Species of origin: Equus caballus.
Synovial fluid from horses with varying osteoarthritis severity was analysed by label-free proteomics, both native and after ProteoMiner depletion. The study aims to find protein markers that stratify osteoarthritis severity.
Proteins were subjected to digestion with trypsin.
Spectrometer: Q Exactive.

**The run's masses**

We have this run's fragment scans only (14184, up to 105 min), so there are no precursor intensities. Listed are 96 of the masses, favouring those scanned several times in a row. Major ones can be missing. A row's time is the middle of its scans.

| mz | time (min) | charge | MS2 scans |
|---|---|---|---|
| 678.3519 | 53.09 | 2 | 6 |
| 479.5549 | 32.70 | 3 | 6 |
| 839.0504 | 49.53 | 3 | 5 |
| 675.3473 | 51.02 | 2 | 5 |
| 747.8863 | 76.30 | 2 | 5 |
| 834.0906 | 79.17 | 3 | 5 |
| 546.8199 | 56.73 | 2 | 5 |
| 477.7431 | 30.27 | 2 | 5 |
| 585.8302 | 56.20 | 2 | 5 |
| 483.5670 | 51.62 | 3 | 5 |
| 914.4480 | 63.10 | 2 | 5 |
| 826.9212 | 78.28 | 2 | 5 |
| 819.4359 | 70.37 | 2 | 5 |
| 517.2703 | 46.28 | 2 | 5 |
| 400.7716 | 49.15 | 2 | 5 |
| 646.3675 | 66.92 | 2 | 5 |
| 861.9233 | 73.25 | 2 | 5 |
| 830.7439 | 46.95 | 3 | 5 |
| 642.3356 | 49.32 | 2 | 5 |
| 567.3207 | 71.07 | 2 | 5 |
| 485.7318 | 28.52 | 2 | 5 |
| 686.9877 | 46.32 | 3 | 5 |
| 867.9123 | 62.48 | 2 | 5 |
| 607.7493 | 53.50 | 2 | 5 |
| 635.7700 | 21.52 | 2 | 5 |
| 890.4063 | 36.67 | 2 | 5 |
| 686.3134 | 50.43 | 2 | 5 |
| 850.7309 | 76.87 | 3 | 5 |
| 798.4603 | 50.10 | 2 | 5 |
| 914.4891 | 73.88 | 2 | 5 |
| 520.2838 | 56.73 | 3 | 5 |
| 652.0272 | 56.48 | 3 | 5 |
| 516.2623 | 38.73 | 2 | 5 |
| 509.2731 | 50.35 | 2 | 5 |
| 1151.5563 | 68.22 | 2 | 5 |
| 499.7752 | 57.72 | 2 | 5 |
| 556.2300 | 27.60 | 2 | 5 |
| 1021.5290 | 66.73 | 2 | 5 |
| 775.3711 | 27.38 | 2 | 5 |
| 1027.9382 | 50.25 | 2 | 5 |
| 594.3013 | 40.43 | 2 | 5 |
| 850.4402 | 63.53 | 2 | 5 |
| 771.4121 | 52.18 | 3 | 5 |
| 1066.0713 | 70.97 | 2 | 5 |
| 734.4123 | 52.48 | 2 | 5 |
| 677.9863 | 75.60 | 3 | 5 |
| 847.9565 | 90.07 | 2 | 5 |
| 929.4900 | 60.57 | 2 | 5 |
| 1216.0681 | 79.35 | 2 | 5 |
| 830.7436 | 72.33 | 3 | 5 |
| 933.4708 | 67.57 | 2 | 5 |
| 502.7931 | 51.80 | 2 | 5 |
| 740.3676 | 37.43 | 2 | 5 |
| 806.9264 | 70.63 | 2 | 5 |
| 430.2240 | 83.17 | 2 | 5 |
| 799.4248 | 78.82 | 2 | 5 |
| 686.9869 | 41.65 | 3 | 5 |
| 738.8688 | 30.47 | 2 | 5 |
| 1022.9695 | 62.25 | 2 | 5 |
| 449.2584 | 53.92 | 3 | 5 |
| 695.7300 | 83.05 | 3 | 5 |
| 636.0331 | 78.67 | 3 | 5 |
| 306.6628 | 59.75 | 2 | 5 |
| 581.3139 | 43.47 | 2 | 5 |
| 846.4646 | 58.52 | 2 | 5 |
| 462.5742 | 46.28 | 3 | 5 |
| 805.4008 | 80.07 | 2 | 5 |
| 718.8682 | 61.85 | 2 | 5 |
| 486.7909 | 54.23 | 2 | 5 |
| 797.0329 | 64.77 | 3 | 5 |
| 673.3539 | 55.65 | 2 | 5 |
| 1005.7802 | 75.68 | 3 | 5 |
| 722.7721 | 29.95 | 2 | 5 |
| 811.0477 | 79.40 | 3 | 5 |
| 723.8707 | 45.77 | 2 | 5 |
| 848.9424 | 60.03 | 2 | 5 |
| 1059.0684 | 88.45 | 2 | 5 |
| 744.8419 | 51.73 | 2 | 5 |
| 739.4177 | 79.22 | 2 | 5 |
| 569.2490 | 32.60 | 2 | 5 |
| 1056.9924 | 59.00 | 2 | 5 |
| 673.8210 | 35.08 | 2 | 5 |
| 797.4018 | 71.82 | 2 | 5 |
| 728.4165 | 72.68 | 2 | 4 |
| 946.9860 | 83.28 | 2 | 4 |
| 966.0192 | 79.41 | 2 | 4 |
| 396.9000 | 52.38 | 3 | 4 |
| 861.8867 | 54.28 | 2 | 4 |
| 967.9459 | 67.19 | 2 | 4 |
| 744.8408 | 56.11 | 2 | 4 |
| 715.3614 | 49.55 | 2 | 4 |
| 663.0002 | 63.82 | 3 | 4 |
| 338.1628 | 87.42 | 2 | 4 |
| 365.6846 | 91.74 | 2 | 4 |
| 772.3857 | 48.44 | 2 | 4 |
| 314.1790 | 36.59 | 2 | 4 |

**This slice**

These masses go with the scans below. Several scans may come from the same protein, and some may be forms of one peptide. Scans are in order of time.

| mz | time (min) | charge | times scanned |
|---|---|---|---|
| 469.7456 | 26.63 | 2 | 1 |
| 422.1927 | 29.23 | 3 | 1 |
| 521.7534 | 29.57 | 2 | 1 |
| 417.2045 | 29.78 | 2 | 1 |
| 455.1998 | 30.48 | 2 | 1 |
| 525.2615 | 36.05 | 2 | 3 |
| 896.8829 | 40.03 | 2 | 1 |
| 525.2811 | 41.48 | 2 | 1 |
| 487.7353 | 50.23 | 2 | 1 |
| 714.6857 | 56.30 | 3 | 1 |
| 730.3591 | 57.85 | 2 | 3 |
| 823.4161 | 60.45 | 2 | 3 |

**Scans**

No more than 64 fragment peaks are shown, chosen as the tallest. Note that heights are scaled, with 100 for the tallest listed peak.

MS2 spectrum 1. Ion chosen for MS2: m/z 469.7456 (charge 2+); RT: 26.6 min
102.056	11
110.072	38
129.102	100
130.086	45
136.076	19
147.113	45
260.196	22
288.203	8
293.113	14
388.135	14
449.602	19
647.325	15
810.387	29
Rank 1: KYEEEIK, very high
Assigned peaks: {"immonium E": 102.056, "y1-H2O": 129.102, "y1-NH3": 130.086, "immonium Y": 136.076, "y1": 147.113, "y2": 260.196, "YE internal": 293.113, "EEE internal": 388.135, "y5": 647.325, "y6": 810.387}

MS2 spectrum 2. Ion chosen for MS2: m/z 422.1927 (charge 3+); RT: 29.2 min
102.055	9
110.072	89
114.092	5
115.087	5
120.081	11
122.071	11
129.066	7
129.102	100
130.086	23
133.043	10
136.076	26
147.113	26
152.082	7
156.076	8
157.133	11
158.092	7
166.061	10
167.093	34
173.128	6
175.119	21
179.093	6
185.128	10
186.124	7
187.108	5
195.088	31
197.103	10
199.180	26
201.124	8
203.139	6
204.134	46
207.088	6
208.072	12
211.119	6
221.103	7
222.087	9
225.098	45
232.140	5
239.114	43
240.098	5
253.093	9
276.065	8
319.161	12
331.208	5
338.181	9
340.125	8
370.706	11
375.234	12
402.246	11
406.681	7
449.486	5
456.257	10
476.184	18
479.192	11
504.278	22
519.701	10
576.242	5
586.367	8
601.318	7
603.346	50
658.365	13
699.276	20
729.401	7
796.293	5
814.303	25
Rank 1: LISHN(+0.98)GYC(+57.02)DGK, very high
Assigned peaks: {"immonium H": 110.072, "y1-H2O": 129.102, "y1-NH3": 130.086, "immonium C(cam)": 133.043, "immonium Y": 136.076, "y1": 147.113, "y2-H2O": 186.124, "y2-NH3": 187.108, "a2": 199.180, "y2": 204.134, "y4(2+)": 240.098, "y3": 319.161, "ISH internal": 338.181, "SHN(+0.98) internal": 340.125, "y8(2+)": 476.184, "y4": 479.192, "y9(2+)": 519.701, "y10(2+)": 576.242, "y6": 699.276, "y7-H2O": 796.293, "y7": 814.303}

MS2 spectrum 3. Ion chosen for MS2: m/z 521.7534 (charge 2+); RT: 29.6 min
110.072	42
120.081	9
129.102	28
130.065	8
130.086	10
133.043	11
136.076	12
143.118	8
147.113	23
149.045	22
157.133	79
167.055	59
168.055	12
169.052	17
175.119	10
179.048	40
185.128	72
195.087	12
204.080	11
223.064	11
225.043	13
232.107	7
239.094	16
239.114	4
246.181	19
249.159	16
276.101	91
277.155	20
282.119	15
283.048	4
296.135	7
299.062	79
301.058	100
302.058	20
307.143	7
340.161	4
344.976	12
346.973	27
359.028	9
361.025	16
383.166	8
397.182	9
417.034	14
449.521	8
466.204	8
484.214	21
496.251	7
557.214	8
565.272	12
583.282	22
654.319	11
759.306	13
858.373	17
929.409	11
Rank 1: LAVTTHGSPC(+57.02), very high
Assigned peaks: {"immonium H": 110.072, "immonium C(cam)": 133.043, "a2": 157.133, "y1": 179.048, "b2": 185.128, "y2": 276.101, "HGS internal": 282.119, "THG internal": 296.135, "TTH internal": 340.161, "THGS internal": 383.166, "TTHG internal": 397.182, "y5": 557.214, "y7": 759.306, "y8": 858.373, "y9": 929.409}

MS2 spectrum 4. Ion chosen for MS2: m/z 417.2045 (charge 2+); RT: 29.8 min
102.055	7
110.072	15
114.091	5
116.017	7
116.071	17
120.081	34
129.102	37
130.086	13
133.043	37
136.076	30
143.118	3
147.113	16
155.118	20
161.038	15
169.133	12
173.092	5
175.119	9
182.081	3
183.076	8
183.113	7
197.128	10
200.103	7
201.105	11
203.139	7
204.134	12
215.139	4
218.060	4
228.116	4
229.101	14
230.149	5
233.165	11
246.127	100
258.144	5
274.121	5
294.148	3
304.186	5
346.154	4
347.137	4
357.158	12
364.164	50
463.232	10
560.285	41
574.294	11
Rank 1: C(+57.02)LPVC(+57.02)GK, very high
Assigned peaks: {"y1-H2O": 129.102, "y1-NH3": 130.086, "a1": 133.043, "y1": 147.113, "PV-CO internal": 169.133, "PV internal": 197.128, "y2": 204.134, "C(+57.02)G internal": 218.060, "a2": 246.127, "b2": 274.121, "y3-H2O": 346.154, "y3-NH3": 347.137, "PVC(+57.02) internal": 357.158, "y3": 364.164, "y4": 463.232, "y5": 560.285}

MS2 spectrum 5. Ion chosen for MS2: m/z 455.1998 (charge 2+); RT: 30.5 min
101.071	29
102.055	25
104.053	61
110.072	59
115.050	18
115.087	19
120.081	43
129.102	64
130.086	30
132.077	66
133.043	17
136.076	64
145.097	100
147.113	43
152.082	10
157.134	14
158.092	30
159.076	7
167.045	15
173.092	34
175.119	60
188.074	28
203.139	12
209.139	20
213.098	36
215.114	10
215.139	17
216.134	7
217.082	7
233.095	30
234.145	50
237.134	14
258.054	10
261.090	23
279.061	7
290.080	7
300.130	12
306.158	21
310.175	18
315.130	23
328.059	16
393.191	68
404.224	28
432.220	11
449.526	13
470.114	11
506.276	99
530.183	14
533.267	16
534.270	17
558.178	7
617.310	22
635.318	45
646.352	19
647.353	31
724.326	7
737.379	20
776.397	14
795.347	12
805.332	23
Rank 1: NC(+57.02)ELSMR, very high
Assigned peaks: {"immonium E": 102.055, "immonium M": 104.053, "immonium C(cam)": 133.043, "y1-NH3": 158.092, "y1": 175.119, "b2-NH3": 258.054, "y2": 306.158, "y3": 393.191, "y4": 506.276, "y5-H2O": 617.310, "y5": 635.318, "y6": 795.347}

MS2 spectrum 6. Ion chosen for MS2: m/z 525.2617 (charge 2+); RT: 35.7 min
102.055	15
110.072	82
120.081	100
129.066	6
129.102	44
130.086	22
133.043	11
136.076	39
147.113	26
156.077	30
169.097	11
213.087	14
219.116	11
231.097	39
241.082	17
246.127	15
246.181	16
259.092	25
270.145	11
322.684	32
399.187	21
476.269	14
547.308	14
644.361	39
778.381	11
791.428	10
Rank 1: EEFPATEVK, very high
Assigned peaks: {"a1": 102.055, "immonium F": 120.081, "y1-H2O": 129.102, "y1-NH3": 130.086, "y1": 147.113, "PA internal": 169.097, "a2": 231.097, "b2-H2O": 241.082, "y2": 246.181, "b2": 259.092, "PAT internal": 270.145, "y6(2+)": 322.684, "PATE internal": 399.187, "y4": 476.269, "y5": 547.308, "y6": 644.361, "y7": 791.428}

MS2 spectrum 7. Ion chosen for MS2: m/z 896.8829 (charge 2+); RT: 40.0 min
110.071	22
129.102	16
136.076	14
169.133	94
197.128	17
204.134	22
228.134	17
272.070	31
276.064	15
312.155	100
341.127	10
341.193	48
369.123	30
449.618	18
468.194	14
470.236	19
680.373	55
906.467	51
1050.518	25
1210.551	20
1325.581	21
Rank 1: C(+57.02)Q(-17.03)PVDC(+57.02)GSPEPIEHGK, moderate
Assigned peaks: {"immonium H": 110.071, "y1-H2O": 129.102, "PV-CO internal": 169.133, "PV internal": 197.128, "y2": 204.134, "b2": 272.070, "DC(+57.02) internal": 276.064, "PVD internal": 312.155, "a3": 341.127, "y3": 341.193, "b3": 369.123, "b4": 468.194, "y4": 470.236, "y6": 680.373, "y8": 906.467, "y10": 1050.518, "y11": 1210.551, "y12": 1325.581}

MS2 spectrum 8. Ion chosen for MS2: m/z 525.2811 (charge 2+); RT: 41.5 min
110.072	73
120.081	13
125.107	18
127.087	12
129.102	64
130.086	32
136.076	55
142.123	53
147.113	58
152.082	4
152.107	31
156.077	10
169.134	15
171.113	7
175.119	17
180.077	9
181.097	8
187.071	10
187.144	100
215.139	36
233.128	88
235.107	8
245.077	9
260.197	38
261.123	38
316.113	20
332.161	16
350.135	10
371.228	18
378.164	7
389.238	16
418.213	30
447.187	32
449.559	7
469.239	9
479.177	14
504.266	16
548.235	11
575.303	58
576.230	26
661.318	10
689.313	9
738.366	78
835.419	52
Rank 1: LTPYADELK, very high
Assigned peaks: {"y1-H2O": 129.102, "y1-NH3": 130.086, "immonium Y": 136.076, "y1": 147.113, "AD internal": 187.071, "a2": 187.144, "b2": 215.139, "PY-CO internal": 233.128, "YA internal": 235.107, "DE internal": 245.077, "y2": 260.197, "PY internal": 261.123, "ADE internal": 316.113, "PYA internal": 332.161, "YAD internal": 350.135, "y3-H2O": 371.228, "y3": 389.238, "y7(2+)": 418.213, "PYAD internal": 447.187, "YADE internal": 479.177, "y4": 504.266, "y5": 575.303, "PYADE internal": 576.230, "b6": 661.318, "PYADEL internal": 689.313, "y6": 738.366, "y7": 835.419}

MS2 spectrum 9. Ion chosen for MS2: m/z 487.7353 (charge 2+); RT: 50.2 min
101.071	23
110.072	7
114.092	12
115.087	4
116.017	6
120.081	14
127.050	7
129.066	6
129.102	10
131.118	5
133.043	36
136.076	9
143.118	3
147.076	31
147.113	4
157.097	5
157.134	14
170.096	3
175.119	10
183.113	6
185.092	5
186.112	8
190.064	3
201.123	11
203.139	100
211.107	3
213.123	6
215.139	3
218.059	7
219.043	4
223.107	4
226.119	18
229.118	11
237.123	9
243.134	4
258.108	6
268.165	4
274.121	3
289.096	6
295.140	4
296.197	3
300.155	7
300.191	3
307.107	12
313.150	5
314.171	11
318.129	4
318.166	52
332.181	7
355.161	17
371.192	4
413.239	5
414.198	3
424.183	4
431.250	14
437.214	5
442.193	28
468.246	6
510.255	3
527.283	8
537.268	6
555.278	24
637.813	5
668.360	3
Rank 1: SPQELLC(+57.02)GA, very high
Assigned peaks: {"immonium Q": 101.071, "y2-H2O": 129.066, "immonium C(cam)": 133.043, "y2": 147.076, "a2": 157.097, "b2": 185.092, "y3-H2O": 289.096, "b3-H2O": 295.140, "y3": 307.107, "b3": 313.150, "a4": 414.198, "b4-H2O": 424.183, "b4": 442.193, "a5": 527.283, "b5-H2O": 537.268, "b5": 555.278, "b6": 668.360}

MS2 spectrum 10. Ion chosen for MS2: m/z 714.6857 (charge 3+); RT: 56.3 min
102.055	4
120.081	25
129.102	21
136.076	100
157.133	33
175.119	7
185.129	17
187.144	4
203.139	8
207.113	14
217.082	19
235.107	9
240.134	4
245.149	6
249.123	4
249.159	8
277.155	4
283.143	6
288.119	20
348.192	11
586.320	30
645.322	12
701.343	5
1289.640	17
Rank 1: ALYASEAFPTDFKDPAAAEK, high
Assigned peaks: {"immonium E": 102.055, "immonium F": 120.081, "y1-H2O": 129.102, "immonium Y": 136.076, "a2": 157.133, "b2": 185.129, "YA-CO internal": 207.113, "SE internal": 217.082, "YA internal": 235.107, "PAA internal": 240.134, "LY-CO internal": 249.159, "LY internal": 277.155, "ASE internal": 288.119, "b3": 348.192, "y6": 586.320, "y12(2+)": 645.322, "y7": 701.343, "y12": 1289.640}

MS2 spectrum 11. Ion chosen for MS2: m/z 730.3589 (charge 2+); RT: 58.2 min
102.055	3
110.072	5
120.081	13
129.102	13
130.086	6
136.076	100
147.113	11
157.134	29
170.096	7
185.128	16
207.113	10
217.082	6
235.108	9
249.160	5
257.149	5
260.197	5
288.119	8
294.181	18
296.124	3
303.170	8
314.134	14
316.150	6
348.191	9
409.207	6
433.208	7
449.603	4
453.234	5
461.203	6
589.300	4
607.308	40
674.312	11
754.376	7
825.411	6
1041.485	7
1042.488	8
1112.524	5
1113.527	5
Against scan 10, this peptide measures about 682.33 Da lighter. Shared peaks include scan 10's b2 and b3. Shifted by that mass: that scan's y12 to 607.308 (y5 here).
Rank 1: ALYASEAFPTDFK, very high
Assigned peaks: {"immonium E": 102.055, "immonium F": 120.081, "y1-H2O": 129.102, "y1-NH3": 130.086, "immonium Y": 136.076, "y1": 147.113, "a2": 157.134, "b2": 185.128, "YA-CO internal": 207.113, "SE internal": 217.082, "YA internal": 235.108, "ASE internal": 288.119, "y2": 294.181, "PTD-H2O internal": 296.124, "PTD internal": 314.134, "b3": 348.191, "y3": 409.207, "FPTD internal": 461.203, "y5-H2O": 589.300, "y5": 607.308, "y6": 754.376, "y7": 825.411, "y9": 1041.485, "y9 13C": 1042.488, "y10": 1112.524, "y10 13C": 1113.527}

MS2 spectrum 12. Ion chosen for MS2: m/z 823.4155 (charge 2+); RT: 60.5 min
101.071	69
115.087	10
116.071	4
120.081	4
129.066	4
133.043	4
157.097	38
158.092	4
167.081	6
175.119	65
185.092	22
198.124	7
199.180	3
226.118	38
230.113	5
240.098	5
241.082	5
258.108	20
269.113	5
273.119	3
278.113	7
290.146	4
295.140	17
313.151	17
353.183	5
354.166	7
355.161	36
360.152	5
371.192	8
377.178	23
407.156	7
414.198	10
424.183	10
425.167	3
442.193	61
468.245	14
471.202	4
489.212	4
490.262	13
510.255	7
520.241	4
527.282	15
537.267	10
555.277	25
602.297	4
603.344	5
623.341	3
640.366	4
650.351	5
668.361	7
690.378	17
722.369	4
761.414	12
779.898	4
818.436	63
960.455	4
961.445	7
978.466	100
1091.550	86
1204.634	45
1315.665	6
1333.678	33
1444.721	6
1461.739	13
Against scan 9, the neutral mass is about 671.36 Da heavier. The peaks in common include scan 9's b2, b3, b4, b5 and b6. Shifted by that mass: scan 9's y2 to 818.436 (y8 here), y3 to 978.466 (y9 here).
Rank 1: SPQELLC(+57.02)GASLISDR, very high
Assigned peaks: {"immonium Q": 101.071, "GA internal": 129.066, "immonium C(cam)": 133.043, "a2": 157.097, "y1-NH3": 158.092, "b2-H2O": 167.081, "y1": 175.119, "b2": 185.092, "PQ-CO internal": 198.124, "PQ internal": 226.118, "QE-CO internal": 230.113, "QE-H2O internal": 240.098, "QE internal": 258.108, "y2-NH3": 273.119, "y2": 290.146, "b3-H2O": 295.140, "b3": 313.151, "QEL-H2O internal": 353.183, "PQE internal": 355.161, "y3-NH3": 360.152, "QEL internal": 371.192, "y3": 377.178, "a4": 414.198, "b4-H2O": 424.183, "b4-NH3": 425.167, "b4": 442.193, "PQEL internal": 468.245, "y4": 490.262, "a5": 527.282, "b5-H2O": 537.267, "b5": 555.277, "y5": 603.344, "a6": 640.366, "b6-H2O": 650.351, "b6": 668.361, "y6": 690.378, "y13-H2O(2+)": 722.369, "y7": 761.414, "y14(2+)": 779.898, "y8": 818.436, "y9-H2O": 960.455, "y9-NH3": 961.445, "y9": 978.466, "y10": 1091.550, "y11": 1204.634, "y12-H2O": 1315.665, "y12": 1333.678, "y13-NH3": 1444.721, "y13": 1461.739}

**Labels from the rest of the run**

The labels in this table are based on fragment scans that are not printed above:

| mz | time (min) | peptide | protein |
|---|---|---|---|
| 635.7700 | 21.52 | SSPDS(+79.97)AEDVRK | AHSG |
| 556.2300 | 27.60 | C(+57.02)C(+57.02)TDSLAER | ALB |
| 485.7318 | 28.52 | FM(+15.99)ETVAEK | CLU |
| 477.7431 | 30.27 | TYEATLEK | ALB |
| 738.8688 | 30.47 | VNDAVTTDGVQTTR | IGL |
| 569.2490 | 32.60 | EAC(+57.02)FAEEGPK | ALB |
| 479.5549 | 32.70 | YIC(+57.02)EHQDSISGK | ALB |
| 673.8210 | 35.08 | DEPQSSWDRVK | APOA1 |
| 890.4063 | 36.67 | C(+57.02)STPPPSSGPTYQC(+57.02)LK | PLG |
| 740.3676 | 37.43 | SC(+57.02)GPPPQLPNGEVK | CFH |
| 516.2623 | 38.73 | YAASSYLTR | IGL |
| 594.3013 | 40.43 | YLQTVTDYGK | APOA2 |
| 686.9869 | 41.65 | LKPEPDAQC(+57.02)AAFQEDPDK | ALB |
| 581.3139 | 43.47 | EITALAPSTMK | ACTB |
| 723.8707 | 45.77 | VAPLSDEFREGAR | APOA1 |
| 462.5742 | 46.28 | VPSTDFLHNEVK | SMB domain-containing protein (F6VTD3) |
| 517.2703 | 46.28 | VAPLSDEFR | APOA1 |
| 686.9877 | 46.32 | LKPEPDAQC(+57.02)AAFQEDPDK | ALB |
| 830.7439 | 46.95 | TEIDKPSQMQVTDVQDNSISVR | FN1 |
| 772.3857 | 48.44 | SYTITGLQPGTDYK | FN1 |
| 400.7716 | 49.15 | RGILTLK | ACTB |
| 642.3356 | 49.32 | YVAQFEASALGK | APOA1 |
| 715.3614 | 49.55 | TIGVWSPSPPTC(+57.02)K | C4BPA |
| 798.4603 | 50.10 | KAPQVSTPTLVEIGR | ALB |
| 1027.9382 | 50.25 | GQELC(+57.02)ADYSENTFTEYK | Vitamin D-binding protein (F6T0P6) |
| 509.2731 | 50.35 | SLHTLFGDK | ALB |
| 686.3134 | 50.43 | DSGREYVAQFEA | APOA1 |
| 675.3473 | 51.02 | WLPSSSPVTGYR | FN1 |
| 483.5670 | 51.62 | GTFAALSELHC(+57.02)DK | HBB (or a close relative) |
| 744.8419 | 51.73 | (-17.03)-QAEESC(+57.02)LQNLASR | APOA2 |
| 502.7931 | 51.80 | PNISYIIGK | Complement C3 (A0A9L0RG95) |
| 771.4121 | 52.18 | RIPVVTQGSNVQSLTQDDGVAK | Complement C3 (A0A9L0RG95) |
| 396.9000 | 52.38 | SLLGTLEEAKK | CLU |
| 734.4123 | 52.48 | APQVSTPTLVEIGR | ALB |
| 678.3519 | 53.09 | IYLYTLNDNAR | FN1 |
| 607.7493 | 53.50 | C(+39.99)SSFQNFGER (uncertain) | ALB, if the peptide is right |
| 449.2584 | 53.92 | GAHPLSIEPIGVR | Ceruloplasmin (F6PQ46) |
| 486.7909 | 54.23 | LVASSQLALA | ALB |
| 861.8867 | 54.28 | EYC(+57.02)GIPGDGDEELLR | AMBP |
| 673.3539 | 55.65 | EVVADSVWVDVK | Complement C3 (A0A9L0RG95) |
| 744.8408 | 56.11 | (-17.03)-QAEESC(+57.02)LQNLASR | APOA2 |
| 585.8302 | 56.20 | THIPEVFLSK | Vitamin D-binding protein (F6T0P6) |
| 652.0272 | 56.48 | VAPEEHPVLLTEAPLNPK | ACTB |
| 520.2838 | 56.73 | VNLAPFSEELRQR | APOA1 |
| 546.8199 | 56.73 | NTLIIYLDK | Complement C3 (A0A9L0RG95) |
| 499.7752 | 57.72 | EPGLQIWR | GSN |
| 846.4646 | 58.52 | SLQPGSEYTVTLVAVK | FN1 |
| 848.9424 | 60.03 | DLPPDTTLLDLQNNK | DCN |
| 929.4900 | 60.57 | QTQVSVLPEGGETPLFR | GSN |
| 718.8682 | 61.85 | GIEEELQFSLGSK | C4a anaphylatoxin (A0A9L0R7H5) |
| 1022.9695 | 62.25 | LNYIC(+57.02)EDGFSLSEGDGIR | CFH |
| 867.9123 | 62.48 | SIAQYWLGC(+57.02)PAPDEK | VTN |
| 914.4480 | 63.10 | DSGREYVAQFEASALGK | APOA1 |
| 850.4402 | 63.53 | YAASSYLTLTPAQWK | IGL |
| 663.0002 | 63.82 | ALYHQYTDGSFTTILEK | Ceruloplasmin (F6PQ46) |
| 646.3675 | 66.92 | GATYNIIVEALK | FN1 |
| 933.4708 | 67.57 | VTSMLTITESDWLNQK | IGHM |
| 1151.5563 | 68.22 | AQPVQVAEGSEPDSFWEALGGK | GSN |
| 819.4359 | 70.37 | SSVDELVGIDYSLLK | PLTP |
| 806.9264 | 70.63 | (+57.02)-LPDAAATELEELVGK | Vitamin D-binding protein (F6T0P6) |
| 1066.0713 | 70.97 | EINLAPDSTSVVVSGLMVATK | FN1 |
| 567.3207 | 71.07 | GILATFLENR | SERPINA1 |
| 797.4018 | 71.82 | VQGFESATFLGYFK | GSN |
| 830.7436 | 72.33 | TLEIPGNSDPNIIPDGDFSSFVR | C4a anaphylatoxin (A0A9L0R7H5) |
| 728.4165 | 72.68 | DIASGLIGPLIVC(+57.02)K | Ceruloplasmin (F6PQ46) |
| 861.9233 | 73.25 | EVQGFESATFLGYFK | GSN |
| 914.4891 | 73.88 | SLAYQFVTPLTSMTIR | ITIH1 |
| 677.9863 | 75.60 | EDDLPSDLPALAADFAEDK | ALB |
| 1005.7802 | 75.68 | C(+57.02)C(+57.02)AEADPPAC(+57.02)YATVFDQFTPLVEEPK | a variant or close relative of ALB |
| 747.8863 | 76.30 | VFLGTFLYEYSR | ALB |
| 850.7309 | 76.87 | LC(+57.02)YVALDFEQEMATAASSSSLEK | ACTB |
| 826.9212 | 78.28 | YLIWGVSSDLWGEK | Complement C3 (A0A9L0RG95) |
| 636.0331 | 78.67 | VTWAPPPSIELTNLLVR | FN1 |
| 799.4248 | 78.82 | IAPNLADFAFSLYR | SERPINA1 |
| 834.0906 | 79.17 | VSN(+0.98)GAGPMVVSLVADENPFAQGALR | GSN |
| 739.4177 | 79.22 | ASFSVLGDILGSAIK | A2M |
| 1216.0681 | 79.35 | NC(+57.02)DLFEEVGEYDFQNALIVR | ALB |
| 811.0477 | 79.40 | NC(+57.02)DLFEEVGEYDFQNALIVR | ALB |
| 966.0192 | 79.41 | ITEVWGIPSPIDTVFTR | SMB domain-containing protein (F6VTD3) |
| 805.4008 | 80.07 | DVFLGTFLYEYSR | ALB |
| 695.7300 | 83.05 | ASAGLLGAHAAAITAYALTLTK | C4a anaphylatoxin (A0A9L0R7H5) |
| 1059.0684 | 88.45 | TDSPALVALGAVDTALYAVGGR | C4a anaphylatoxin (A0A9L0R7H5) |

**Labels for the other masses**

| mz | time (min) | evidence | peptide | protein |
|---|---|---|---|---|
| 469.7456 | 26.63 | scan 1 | KYEEEIK | TPM4 |
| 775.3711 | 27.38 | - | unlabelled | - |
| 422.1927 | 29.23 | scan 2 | LISHN(+0.98)GYC(+57.02)DGK | RBP4 |
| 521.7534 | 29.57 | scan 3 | LAVTTHGSPC(+57.02) | Prothrombin (F7BFJ1) |
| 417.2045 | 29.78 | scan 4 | C(+57.02)LPVC(+57.02)GK | C1R |
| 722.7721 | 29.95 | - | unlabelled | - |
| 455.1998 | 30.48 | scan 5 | NC(+57.02)ELSMR | F10 |
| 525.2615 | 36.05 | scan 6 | EEFPATEVK | Pregnancy zone protein (F6REX3) |
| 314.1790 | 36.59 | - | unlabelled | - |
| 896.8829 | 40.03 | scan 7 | C(+57.02)Q(-17.03)PVDC(+57.02)GSPEPIEHGK (uncertain) | C1S, if the peptide is right |
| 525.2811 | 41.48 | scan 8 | LTPYADELK | APOA4 |
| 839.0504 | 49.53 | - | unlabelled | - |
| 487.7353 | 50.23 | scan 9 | SPQELLC(+57.02)GA | Prothrombin (F7BFJ1) |
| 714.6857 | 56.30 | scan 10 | ALYASEAFPTDFKDPAAAEK | SERPINA3 |
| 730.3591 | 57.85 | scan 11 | ALYASEAFPTDFK | SERPINA3 |
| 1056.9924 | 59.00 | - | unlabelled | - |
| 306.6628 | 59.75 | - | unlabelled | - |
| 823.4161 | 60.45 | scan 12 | SPQELLC(+57.02)GASLISDR | Prothrombin (F7BFJ1) |
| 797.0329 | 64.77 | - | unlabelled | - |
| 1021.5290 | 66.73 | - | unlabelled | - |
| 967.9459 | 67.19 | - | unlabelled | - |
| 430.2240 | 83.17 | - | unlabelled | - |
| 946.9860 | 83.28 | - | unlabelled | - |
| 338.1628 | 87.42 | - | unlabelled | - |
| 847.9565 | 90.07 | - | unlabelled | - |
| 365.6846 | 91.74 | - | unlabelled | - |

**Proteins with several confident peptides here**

- Scans 3, 9 and 12: 3 peptides of Prothrombin (F2, F7BFJ1). These scans cover residues 225-234 and 385-399 of its 622 residues.
- Scans 10 and 11: 2 peptides of Serpin family A member 3 (SERPINA3, F6ZLR1). These scans cover residues 209-228 of its 474 residues.